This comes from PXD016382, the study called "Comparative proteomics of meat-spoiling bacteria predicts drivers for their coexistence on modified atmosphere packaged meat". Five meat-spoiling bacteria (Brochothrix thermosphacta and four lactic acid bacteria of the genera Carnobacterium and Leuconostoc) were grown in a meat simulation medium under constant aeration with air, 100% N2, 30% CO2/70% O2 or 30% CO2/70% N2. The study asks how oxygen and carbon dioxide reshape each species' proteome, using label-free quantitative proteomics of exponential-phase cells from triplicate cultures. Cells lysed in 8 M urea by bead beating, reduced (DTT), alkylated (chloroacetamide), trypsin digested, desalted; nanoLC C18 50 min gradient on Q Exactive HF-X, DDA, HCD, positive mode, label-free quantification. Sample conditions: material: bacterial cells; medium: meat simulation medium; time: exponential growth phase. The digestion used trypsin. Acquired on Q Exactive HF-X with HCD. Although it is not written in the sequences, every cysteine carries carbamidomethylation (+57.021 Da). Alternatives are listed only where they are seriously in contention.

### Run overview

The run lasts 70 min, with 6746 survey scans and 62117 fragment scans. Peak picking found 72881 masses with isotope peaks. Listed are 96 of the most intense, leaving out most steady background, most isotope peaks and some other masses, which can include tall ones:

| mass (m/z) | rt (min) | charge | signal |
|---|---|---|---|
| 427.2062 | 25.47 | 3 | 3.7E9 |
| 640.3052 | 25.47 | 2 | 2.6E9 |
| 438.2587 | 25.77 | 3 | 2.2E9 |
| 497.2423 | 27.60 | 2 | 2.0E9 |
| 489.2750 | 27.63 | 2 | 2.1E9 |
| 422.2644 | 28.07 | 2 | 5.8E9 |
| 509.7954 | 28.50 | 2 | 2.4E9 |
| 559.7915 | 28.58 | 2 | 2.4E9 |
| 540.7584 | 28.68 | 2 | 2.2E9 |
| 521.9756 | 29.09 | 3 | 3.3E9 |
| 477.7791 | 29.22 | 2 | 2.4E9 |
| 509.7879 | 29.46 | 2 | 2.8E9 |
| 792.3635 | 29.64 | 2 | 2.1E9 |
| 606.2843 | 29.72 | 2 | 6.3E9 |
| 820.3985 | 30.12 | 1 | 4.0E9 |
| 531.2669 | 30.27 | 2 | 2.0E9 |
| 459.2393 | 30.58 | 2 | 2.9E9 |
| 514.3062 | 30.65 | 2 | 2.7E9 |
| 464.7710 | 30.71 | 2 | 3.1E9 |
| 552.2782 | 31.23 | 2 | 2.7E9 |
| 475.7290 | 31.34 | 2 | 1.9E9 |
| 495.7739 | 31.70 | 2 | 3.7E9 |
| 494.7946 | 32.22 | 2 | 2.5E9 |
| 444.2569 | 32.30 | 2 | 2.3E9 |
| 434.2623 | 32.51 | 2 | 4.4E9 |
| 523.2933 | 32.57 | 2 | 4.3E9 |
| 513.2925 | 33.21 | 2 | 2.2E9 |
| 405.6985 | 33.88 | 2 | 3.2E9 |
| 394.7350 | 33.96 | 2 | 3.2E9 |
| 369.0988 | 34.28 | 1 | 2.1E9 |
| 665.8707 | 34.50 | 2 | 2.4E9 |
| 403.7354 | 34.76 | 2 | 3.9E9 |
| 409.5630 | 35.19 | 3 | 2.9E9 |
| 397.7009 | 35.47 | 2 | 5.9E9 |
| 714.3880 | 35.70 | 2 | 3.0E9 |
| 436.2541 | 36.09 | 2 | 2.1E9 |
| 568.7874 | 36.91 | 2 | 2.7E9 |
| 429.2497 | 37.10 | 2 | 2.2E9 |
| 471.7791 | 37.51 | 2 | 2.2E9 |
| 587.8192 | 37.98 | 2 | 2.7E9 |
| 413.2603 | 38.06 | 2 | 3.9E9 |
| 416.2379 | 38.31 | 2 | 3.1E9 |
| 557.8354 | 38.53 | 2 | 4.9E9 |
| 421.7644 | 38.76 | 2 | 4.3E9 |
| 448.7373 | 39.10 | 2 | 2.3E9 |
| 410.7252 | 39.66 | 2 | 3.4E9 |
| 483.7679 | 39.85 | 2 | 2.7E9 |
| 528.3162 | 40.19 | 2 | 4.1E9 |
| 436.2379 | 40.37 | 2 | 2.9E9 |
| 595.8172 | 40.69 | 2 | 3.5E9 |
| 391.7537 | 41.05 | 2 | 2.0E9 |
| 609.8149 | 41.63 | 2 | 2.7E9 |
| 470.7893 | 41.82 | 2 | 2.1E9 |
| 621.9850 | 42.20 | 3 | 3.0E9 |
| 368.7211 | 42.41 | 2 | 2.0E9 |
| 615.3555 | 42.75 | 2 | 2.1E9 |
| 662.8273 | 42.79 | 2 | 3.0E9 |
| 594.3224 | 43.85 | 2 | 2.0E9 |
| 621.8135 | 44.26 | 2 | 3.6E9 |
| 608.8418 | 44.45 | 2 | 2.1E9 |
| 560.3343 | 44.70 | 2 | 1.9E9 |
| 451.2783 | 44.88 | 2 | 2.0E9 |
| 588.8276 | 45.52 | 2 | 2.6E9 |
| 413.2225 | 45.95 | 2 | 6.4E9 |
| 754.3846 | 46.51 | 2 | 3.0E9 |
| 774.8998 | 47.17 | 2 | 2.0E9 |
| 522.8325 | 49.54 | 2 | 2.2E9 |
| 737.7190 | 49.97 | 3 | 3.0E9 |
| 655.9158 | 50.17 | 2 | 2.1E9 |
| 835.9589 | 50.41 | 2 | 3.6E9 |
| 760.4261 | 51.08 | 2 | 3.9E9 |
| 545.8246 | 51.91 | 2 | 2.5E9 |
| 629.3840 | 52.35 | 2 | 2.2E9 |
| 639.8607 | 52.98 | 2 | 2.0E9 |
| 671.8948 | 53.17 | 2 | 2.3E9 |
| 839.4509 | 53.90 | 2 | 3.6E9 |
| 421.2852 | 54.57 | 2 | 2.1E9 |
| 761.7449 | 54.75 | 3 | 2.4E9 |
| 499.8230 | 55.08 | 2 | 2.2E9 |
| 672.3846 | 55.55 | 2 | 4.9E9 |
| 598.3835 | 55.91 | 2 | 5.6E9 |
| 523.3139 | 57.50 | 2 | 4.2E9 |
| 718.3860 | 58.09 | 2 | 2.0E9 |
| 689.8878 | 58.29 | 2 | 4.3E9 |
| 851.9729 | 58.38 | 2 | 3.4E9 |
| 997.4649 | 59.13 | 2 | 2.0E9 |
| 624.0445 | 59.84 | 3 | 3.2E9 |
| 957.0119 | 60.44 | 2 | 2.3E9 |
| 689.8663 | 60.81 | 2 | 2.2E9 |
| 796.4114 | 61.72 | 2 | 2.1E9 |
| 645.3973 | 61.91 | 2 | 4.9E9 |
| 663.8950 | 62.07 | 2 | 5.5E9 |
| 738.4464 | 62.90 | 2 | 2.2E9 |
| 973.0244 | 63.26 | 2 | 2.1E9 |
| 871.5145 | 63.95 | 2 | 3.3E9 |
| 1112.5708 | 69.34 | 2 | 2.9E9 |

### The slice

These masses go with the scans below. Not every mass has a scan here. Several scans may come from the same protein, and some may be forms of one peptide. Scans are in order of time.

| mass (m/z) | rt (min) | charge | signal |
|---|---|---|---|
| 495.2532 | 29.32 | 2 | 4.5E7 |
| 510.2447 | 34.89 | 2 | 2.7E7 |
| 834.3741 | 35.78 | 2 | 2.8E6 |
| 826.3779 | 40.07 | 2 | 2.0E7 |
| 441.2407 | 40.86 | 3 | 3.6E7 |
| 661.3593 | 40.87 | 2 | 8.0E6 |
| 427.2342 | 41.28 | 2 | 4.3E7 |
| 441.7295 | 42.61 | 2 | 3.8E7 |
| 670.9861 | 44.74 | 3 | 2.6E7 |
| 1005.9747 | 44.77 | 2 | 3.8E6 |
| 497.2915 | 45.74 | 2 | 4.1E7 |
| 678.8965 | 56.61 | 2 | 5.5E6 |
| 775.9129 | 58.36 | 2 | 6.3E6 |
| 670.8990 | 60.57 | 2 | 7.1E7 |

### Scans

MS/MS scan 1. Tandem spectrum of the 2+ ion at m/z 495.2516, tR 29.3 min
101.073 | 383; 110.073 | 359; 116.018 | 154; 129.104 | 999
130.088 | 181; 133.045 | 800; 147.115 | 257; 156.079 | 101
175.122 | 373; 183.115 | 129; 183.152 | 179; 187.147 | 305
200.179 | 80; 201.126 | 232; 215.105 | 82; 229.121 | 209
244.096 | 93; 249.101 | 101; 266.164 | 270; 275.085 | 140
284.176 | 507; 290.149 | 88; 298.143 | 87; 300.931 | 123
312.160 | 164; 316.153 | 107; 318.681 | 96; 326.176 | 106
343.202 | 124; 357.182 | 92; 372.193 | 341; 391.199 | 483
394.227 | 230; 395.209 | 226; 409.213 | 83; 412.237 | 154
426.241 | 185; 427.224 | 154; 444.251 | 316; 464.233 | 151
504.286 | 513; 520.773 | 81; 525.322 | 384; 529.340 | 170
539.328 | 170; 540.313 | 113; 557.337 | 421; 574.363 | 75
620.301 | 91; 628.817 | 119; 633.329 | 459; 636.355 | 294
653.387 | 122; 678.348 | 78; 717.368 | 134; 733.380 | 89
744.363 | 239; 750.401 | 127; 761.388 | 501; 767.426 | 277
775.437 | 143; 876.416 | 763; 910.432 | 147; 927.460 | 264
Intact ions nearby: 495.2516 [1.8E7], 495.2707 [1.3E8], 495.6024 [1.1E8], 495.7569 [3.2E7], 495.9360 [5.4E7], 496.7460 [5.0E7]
Assignments: {"175.122": "y1 +R", "290.149": "y2 +D", "391.199": "y3 +T", "504.286": "y4 +I", "633.329": "y5 +E", "761.388": "y6 +Q", "876.416": "y7 +D", "229.121": "b2 +ID", "357.182": "b3 +Q", "744.363": "y6-NH3", "372.193": "y6-H2O++", "201.126": "a2", "101.073": "imm Q"}
Best match: IDQEITDR
How sure: 0.90
Probable co-eluting peptide: KVDTLCNQLQHK (3+), giving y1 147.115, y2 284.176, b3 343.202, y3 412.237, b4 444.251, y4 525.322, b5 557.337, b6 717.368, y6 767.426, y7 927.460

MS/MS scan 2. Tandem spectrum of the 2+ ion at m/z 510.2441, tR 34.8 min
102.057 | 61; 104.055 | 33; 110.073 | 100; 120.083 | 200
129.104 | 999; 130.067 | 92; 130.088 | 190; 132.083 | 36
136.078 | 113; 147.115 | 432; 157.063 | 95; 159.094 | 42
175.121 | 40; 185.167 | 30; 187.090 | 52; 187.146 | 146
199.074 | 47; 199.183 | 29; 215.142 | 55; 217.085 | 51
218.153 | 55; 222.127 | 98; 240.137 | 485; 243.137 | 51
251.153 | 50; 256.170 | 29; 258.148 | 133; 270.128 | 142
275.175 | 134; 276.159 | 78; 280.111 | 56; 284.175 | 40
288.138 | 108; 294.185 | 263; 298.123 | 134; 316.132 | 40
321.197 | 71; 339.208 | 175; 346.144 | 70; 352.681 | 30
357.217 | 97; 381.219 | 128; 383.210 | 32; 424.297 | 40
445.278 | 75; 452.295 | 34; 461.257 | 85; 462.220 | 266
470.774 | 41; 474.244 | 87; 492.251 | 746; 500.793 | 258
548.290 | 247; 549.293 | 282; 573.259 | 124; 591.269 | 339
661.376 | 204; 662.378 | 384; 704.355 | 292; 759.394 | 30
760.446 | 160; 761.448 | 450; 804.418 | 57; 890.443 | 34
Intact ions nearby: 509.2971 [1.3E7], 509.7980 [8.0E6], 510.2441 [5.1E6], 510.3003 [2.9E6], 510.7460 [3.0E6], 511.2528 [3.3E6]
Assignments: {"147.115": "y1 +K", "276.159": "y2 +E", "462.220": "y4 +GE", "591.269": "y5 +E", "704.355": "y6 +I", "352.681": "y6++", "890.443": "y7 +W", "316.132": "b2 +EW", "129.104": "y1-H2O", "130.088": "y1-NH3", "258.148": "y2-H2O", "573.259": "y5-H2O", "298.123": "b2-H2O", "102.057": "a1", "288.138": "a2", "159.094": "imm W"}
Best match: EWIEGEEK
How sure: 0.99
Probable co-eluting peptide: EKVISWGAK (2+), giving y2 218.153, y3 275.175, b3 357.217, y4 461.257, y5 548.290, y6 661.376, y7 760.446

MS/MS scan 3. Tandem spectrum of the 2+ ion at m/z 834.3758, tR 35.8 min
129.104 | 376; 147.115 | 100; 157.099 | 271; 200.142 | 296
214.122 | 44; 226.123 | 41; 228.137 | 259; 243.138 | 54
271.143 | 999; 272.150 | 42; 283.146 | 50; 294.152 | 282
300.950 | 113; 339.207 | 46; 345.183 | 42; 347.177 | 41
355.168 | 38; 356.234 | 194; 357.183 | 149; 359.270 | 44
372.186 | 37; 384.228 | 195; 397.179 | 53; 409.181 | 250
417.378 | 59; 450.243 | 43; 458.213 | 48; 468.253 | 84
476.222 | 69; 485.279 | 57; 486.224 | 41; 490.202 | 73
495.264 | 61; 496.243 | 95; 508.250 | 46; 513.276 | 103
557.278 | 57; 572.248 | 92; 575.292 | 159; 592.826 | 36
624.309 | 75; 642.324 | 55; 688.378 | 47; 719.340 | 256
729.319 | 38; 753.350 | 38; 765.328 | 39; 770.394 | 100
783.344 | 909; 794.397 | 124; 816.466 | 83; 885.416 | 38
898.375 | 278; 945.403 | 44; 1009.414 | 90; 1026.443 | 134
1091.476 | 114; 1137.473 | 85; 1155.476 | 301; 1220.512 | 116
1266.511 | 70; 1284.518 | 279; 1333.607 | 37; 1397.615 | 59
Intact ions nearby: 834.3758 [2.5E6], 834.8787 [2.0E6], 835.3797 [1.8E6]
Assignments: {"147.115": "y1 +K", "294.152": "y2 +M[Oxidation]", "409.181": "y3 +D", "572.248": "y4 +Y", "783.344": "y6 +PN", "898.375": "y7 +D", "1155.476": "y9 +EQ", "1284.518": "y10 +E", "1397.615": "y11 +L", "157.099": "b2 +GV", "271.143": "b3 +N", "384.228": "b4 +L", "513.276": "b5 +E", "642.324": "b6 +E", "345.183": "y3-CH4SO", "508.250": "y4-CH4SO", "719.340": "y6-CH4SO", "765.328": "y6-H2O", "1009.414": "y8-NH3", "1091.476": "y9-CH4SO", "1137.473": "y9-H2O", "1266.511": "y10-H2O", "1333.607": "y11-CH4SO", "495.264": "b5-H2O", "496.243": "b5-NH3", "624.309": "b6-H2O", "753.350": "b7-NH3", "129.104": "a2", "356.234": "a4", "485.279": "a5", "200.142": "internal NL-CO", "214.122": "internal VN", "228.137": "internal NL", "243.138": "internal LE", "357.183": "internal NLE", "486.224": "internal NLEE", "490.202": "internal DPNY"}
Best match: GVNLEEQDPNYDM[Oxidation]K
How sure: 0.99

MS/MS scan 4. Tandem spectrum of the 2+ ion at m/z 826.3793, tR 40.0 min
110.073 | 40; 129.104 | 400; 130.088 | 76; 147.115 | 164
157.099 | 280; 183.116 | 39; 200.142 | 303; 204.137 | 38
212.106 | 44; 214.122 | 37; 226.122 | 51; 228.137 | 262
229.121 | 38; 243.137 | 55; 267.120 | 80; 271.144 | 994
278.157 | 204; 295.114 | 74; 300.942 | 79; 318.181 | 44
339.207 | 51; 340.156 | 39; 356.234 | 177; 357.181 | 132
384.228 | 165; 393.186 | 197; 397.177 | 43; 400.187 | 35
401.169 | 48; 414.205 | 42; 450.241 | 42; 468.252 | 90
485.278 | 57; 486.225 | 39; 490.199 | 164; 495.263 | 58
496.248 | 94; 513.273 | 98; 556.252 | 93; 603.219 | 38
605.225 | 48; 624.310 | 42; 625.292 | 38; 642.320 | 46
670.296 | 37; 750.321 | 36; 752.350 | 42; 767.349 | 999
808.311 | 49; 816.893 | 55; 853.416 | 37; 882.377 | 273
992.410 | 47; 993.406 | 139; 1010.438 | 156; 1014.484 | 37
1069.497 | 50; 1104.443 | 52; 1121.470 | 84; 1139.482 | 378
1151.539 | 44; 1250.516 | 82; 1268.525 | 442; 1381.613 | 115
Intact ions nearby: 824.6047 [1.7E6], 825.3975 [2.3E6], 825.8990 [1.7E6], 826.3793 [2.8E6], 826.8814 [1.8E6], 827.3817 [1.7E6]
Against scan 3, this peptide measures about 15.99 Da lighter. The peaks in common include scan 3's b2, b3, b4, b5, b6 and y1. Moved by the same mass: that scan's y2 to 278.157, y3 to 393.186, y4 to 556.252, y6 to 767.349, y7 to 882.377.
Assignments: {"147.115": "y1 +K", "278.157": "y2 +M", "393.186": "y3 +D", "556.252": "y4 +Y", "670.296": "y5 +N", "767.349": "y6 +P", "882.377": "y7 +D", "1010.438": "y8 +Q", "1139.482": "y9 +E", "1268.525": "y10 +E", "1381.613": "y11 +L", "157.099": "b2 +GV", "271.144": "b3 +N", "384.228": "b4 +L", "513.273": "b5 +E", "642.320": "b6 +E", "130.088": "y1-NH3", "750.321": "y6-NH3", "993.406": "y8-NH3", "1121.470": "y9-H2O", "1250.516": "y10-H2O", "495.263": "b5-H2O", "496.248": "b5-NH3", "624.310": "b6-H2O", "625.292": "b6-NH3", "129.104": "a2", "356.234": "a4", "485.278": "a5", "200.142": "internal NL-CO", "212.106": "internal PN", "214.122": "internal VN", "228.137": "internal NL", "243.137": "internal LE", "357.181": "internal NLE", "486.225": "internal NLEE", "490.199": "internal DPNY"}
Best match: GVNLEEQDPNYDMK
How sure: 0.99

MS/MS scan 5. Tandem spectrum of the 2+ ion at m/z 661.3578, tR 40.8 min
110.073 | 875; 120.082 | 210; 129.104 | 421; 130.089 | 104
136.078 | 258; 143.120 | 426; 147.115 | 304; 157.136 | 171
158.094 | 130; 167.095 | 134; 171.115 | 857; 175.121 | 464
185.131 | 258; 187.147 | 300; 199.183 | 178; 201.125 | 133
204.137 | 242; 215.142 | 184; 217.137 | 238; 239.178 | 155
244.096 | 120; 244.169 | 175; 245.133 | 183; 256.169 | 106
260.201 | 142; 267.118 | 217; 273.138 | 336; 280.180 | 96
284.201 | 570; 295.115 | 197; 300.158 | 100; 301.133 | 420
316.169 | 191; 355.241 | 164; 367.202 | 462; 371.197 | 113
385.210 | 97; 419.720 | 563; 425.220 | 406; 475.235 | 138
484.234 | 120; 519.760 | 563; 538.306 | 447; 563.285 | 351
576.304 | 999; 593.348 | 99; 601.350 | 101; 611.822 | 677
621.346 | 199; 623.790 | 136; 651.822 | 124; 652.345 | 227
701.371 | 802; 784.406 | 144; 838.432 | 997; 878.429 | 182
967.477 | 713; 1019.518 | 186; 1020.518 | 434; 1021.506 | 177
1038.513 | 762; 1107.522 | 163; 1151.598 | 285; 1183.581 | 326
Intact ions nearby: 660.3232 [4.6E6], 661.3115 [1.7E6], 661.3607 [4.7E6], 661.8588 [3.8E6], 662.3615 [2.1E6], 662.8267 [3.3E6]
Assignments: {"175.121": "y1 +R", "425.220": "y3 +SY", "538.306": "y4 +I", "701.371": "y5 +Y", "838.432": "y6 +H", "419.720": "y6++", "967.477": "y7 +E", "1038.513": "y8 +A", "519.760": "y8++", "1151.598": "y9 +L", "576.304": "y9++", "611.822": "y10++ +A", "171.115": "b2 +VA", "284.201": "b3 +L", "355.241": "b4 +A", "621.346": "b6 +EH", "784.406": "b7 +Y", "158.094": "y1-NH3", "475.235": "y7-H2O++", "143.120": "a2", "593.348": "a6", "652.345": "precursor-H2O++", "157.136": "internal AL-CO", "185.131": "internal AL", "201.125": "internal IS", "256.169": "internal ALA", "273.138": "internal HY-CO", "301.133": "internal HY", "385.210": "internal ALAE", "110.073": "imm H", "136.078": "imm Y"}
Best match: VALAEHYISYR
How sure: 0.99

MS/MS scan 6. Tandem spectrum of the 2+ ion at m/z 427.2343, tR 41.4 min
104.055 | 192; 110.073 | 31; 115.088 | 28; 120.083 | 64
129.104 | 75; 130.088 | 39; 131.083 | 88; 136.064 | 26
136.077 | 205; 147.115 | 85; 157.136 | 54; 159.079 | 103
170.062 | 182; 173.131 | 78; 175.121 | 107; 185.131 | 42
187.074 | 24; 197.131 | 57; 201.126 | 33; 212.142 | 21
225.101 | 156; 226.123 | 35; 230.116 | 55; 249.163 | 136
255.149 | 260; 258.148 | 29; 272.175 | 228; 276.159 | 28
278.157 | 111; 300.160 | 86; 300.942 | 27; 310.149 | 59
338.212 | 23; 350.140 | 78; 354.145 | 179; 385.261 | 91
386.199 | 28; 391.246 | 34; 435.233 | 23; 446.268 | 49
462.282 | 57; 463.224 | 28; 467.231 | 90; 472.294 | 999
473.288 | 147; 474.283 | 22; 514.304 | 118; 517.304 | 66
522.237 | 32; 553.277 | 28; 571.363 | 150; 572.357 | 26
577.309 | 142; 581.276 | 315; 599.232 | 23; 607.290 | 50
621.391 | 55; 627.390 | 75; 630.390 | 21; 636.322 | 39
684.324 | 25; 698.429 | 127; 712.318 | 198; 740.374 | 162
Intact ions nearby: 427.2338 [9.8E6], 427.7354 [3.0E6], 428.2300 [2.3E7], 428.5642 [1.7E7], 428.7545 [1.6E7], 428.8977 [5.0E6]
Assignments: {"147.115": "y1 +K", "278.157": "y2 +M", "391.246": "y3 +L", "462.282": "y4 +A", "577.309": "y5 +D", "740.374": "y6 +Y", "463.224": "b4", "129.104": "y1-H2O", "130.088": "y1-NH3", "249.163": "a2", "435.233": "a4", "104.055": "imm M", "136.077": "imm Y"}
Best match: IYDALMK
How sure: 0.99
Probable co-eluting peptide: SHEINMVSIPR (3+), giving y1 175.121, b2 225.101, y2 272.175, b3 354.145, y3 385.261, b4 467.231, y4 472.294, y5 571.363, b5 581.276, b6 712.318

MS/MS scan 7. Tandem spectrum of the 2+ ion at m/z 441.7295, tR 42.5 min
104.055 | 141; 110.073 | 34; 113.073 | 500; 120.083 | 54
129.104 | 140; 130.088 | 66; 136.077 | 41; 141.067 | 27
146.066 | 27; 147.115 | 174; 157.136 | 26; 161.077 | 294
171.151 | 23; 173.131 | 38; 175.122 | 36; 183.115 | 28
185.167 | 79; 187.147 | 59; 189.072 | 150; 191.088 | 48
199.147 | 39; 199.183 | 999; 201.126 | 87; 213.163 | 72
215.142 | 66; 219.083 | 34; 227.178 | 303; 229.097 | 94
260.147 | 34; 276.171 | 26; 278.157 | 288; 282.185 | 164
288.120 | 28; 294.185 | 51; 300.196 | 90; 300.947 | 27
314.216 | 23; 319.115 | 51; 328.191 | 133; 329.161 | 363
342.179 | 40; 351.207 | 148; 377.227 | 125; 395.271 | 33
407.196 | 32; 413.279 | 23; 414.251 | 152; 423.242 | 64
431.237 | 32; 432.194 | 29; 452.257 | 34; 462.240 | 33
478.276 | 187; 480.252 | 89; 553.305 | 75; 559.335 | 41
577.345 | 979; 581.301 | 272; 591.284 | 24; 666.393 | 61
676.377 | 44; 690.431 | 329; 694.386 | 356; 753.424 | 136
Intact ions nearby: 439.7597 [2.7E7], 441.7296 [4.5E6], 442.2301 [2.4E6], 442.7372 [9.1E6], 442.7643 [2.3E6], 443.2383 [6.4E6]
Assignments: {"147.115": "y1 +K", "294.185": "y2 +F", "351.207": "y3 +G", "480.252": "y4 +E", "581.301": "y5 +T", "694.386": "y6 +L", "189.072": "b2 +GM", "129.104": "y1-H2O", "130.088": "y1-NH3", "462.240": "y4-H2O", "676.377": "y6-H2O", "161.077": "a2", "288.120": "internal TEG", "104.055": "imm M", "120.083": "imm F"}
Best match: GMLTEGFK
How sure: 0.99

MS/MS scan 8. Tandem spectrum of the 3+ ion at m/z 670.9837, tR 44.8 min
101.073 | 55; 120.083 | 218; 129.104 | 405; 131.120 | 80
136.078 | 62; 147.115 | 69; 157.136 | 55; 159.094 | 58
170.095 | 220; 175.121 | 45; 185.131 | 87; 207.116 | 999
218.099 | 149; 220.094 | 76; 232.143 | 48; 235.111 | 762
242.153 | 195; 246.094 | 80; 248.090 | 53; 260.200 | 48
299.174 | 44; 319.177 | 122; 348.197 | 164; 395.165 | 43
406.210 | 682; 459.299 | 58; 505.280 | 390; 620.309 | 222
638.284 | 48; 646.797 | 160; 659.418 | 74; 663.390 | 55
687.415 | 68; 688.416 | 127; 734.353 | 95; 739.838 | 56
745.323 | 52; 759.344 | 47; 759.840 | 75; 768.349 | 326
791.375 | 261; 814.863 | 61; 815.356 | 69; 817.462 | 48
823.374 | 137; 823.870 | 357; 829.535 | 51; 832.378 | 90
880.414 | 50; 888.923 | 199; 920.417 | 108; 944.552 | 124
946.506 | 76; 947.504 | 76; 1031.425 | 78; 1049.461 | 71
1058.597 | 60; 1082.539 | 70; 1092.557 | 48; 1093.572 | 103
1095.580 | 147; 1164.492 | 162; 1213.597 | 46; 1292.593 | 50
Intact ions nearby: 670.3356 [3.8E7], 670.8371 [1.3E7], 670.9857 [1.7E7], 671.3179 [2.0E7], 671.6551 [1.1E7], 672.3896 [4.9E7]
Assignments: {"175.121": "y1 +R", "232.143": "y2 +G", "319.177": "y3 +S", "406.210": "y4 +S", "505.280": "y5 +V", "620.309": "y6 +D", "734.353": "y7 +N", "791.375": "y8 +G", "920.417": "y9 +E", "1049.461": "y10 +E", "1164.492": "y11 +D", "1292.593": "y12 +K", "646.797": "y12++", "739.838": "y13++ +W", "768.349": "y14++ +G", "832.378": "y15++ +Q", "888.923": "y16++ +L", "235.111": "b2 +SF", "348.197": "b3 +L", "638.284": "y12-NH3++", "759.344": "y14-H2O++", "759.840": "y14-NH3++", "823.374": "y15-H2O++", "823.870": "y15-NH3++", "880.414": "y16-NH3++", "745.323": "b13-NH3++", "207.116": "a2", "242.153": "internal LQ", "299.174": "internal LQG", "101.073": "imm Q", "120.083": "imm F", "159.094": "imm W"}
Best match: SFLQGWKDEEGNDVSSGR
How sure: 0.99

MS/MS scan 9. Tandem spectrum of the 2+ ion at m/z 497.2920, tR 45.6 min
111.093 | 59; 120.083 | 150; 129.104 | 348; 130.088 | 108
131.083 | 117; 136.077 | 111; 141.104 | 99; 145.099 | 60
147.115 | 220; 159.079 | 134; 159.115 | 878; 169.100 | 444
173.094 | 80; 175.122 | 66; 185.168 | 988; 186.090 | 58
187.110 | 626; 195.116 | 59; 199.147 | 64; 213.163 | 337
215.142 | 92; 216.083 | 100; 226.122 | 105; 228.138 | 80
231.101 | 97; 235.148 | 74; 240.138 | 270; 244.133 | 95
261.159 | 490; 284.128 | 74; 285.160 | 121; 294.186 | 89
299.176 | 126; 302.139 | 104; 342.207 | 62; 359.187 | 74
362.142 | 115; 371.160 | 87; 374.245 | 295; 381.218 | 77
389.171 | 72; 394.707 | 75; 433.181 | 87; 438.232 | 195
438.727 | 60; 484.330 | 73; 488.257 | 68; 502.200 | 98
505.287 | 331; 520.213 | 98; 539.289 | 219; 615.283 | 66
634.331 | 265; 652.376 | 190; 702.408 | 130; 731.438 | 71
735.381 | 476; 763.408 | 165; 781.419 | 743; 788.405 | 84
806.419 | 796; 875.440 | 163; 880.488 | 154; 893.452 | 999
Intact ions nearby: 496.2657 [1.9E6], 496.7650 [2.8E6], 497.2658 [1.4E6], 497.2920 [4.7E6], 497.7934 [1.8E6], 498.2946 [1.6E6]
Assignments: {"147.115": "y1 +K", "294.186": "y2 +F", "381.218": "y3 +S", "539.289": "y5 +TG", "652.376": "y6 +L", "781.419": "y7 +E", "880.488": "y8 +V", "213.163": "b2 +LV", "342.207": "b3 +E", "129.104": "y1-H2O", "130.088": "y1-NH3", "763.408": "y7-H2O", "185.168": "a2", "120.083": "imm F"}
Best match: LVELTGSFK
How sure: 0.99

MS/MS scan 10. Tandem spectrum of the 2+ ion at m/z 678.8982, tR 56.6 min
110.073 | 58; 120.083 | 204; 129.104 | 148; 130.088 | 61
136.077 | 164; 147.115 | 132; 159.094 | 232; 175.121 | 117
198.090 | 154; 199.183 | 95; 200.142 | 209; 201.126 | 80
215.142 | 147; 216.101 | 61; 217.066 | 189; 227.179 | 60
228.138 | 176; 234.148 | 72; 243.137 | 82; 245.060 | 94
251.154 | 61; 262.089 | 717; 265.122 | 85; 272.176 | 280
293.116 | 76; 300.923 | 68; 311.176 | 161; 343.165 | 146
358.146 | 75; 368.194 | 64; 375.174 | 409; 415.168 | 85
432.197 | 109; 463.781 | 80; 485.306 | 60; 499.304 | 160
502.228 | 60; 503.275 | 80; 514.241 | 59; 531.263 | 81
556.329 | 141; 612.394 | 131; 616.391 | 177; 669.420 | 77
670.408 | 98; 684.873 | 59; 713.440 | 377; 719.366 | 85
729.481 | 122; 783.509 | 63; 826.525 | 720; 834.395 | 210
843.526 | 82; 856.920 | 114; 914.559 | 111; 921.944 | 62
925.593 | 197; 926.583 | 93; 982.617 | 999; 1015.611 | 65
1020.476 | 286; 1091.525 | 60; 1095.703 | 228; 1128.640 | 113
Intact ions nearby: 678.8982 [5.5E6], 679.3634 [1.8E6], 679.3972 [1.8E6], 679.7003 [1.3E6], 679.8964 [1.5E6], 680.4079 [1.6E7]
Assignments: {"175.121": "y1 +R", "272.176": "y2 +P", "499.304": "y4 +NI", "612.394": "y5 +L", "713.440": "y6 +T", "826.525": "y7 +L", "925.593": "y8 +V", "982.617": "y9 +G", "1095.703": "y10 +L", "262.089": "b2 +M[Oxidation]N", "375.174": "b3 +L", "432.197": "b4 +G", "531.263": "b5 +V", "198.090": "b2-CH4SO", "245.060": "b2-NH3", "311.176": "b3-CH4SO", "358.146": "b3-NH3", "368.194": "b4-CH4SO", "415.168": "b4-NH3", "514.241": "b5-NH3", "503.275": "a5", "200.142": "internal NL-CO", "215.142": "internal LT", "228.138": "internal NL"}
Best match: M[Oxidation]NLGVLTLNIPR
How sure: 0.50
Also possible: M[Oxidation]NLGVLTLNLPR (confidence 0.50)
Leucine and isoleucine cannot be told apart here.
Probable co-eluting peptide: KGGIFLLNTAWDDEQLSK (3+), giving y1 147.115, y2 234.148, b6 616.391, y6 719.366, y7 834.395, b10 1015.611, y8 1020.476

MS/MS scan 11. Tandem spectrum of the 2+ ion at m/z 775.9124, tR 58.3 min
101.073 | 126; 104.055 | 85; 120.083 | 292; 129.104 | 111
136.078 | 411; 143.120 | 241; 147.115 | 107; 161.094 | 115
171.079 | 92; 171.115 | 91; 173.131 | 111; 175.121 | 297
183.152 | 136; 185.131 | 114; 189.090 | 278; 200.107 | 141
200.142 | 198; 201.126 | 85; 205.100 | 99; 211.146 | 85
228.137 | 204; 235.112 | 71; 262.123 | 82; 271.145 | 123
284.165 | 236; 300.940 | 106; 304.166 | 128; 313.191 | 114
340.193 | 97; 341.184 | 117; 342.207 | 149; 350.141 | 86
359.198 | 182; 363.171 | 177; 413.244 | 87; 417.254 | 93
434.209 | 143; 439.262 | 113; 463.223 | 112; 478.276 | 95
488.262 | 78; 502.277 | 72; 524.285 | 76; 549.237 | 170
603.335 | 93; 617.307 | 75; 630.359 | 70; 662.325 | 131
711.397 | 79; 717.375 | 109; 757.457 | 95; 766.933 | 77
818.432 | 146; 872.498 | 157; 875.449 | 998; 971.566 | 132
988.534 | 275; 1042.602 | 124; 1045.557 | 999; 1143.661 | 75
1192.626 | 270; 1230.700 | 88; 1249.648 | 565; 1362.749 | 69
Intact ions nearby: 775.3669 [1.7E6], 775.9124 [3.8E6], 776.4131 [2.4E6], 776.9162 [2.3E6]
Assignments: {"175.121": "y1 +R", "304.166": "y2 +E", "417.254": "y3 +I", "603.335": "y4 +W", "717.375": "y5 +N", "818.432": "y6 +T", "875.449": "y7 +G", "988.534": "y8 +L", "1045.557": "y9 +G", "1192.626": "y10 +F", "1249.648": "y11 +G", "189.090": "b2 +TS", "359.198": "b4 +LG", "171.079": "b2-H2O", "284.165": "b3-H2O", "341.184": "b4-H2O", "488.262": "b5-H2O", "161.094": "a2", "143.120": "internal LG-CO", "171.115": "internal LG", "173.131": "internal SL-CO", "201.126": "internal SL", "205.100": "internal GF", "228.137": "internal GLG", "262.123": "internal GFG", "120.083": "imm F"}
Best match: TSLGFGLGTNWIER
How sure: 0.99

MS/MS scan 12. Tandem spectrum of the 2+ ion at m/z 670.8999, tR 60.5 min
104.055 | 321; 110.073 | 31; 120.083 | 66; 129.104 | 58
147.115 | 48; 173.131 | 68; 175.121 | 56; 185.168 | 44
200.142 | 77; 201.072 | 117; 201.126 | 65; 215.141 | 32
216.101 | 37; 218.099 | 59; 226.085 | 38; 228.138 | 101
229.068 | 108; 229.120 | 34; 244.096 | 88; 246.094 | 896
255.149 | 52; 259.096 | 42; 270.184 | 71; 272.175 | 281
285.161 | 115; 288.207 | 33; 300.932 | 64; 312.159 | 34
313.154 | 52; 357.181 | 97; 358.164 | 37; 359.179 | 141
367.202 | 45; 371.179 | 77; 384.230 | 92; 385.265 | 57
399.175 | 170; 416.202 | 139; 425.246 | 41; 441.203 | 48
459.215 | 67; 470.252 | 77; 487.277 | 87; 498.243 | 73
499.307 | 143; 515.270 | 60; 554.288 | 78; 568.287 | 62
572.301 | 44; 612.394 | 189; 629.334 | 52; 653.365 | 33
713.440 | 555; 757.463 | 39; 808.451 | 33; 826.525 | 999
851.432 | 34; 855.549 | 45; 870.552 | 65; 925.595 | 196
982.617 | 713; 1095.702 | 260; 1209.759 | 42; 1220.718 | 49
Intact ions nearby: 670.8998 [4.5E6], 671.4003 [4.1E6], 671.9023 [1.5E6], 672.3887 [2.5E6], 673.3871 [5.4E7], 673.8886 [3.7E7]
Assignments: {"175.121": "y1 +R", "272.175": "y2 +P", "385.265": "y3 +I", "499.307": "y4 +N", "612.394": "y5 +L", "713.440": "y6 +T", "826.525": "y7 +L", "925.595": "y8 +V", "982.617": "y9 +G", "1095.702": "y10 +L", "1209.759": "y11 +N", "246.094": "b2 +MN", "359.179": "b3 +L", "416.202": "b4 +G", "515.270": "b5 +V", "255.149": "y2-NH3", "229.068": "b2-NH3", "399.175": "b4-NH3", "498.243": "b5-NH3", "218.099": "a2", "487.277": "a5", "200.142": "internal NL-CO", "215.141": "internal LT", "228.138": "internal NL", "270.184": "internal LGV", "285.161": "internal NLG", "384.230": "internal NLGV", "104.055": "imm M"}
Best match: MNLGVLTLNIPR
How sure: 0.50
Also possible: MNLGVLTLNLPR (confidence 0.50)
Leucine and isoleucine cannot be told apart here.

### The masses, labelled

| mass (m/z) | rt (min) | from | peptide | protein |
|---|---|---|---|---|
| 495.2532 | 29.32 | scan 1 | IDQEITDR | Anaerobic ribonucleoside-triphosphate reductase (A0A7Z8CYQ0) |
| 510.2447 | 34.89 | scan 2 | EWIEGEEK | Anaerobic ribonucleoside-triphosphate reductase (A0A7Z8CYQ0) |
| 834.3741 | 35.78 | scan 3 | GVNLEEQDPNYDM[Oxidation]K | Anaerobic ribonucleoside-triphosphate reductase (A0A7Z8CYQ0) |
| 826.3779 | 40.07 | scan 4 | GVNLEEQDPNYDMK | Anaerobic ribonucleoside-triphosphate reductase (A0A7Z8CYQ0) |
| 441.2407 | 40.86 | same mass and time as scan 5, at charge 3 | VALAEHYISYR | Anaerobic ribonucleoside-triphosphate reductase (A0A7Z8CYQ0) |
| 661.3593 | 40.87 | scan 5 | VALAEHYISYR | Anaerobic ribonucleoside-triphosphate reductase (A0A7Z8CYQ0) |
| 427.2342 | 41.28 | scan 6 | IYDALMK | Anaerobic ribonucleoside-triphosphate reductase (A0A7Z8CYQ0) |
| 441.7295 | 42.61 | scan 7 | GMLTEGFK | Anaerobic ribonucleoside-triphosphate reductase (A0A7Z8CYQ0) |
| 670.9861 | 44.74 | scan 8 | SFLQGWKDEEGNDVSSGR | Anaerobic ribonucleoside-triphosphate reductase (A0A7Z8CYQ0) |
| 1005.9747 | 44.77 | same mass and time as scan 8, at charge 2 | SFLQGWKDEEGNDVSSGR | Anaerobic ribonucleoside-triphosphate reductase (A0A7Z8CYQ0) |
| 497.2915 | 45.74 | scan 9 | LVELTGSFK | Anaerobic ribonucleoside-triphosphate reductase (A0A7Z8CYQ0) |
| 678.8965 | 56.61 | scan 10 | M[Oxidation]NLGVLTLNIPR (I or L uncertain) | Anaerobic ribonucleoside-triphosphate reductase (A0A7Z8CYQ0) |
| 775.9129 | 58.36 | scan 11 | TSLGFGLGTNWIER | Anaerobic ribonucleoside-triphosphate reductase (A0A7Z8CYQ0) |
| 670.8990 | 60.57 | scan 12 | MNLGVLTLNIPR (I or L uncertain) | Anaerobic ribonucleoside-triphosphate reductase (A0A7Z8CYQ0) |

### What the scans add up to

- Scans 1, 2, 3, 4, 5, 6, 7, 8, 9, 10, 11 and 12: 10 peptides of Anaerobic ribonucleoside-triphosphate reductase (CKN69_08255, A0A7Z8CYQ0). These scans cover residues 38-44, 68-75, 99-109, 204-211, 271-278, 315-328, 361-374, 395-403 and 410-439 of its 730 residues.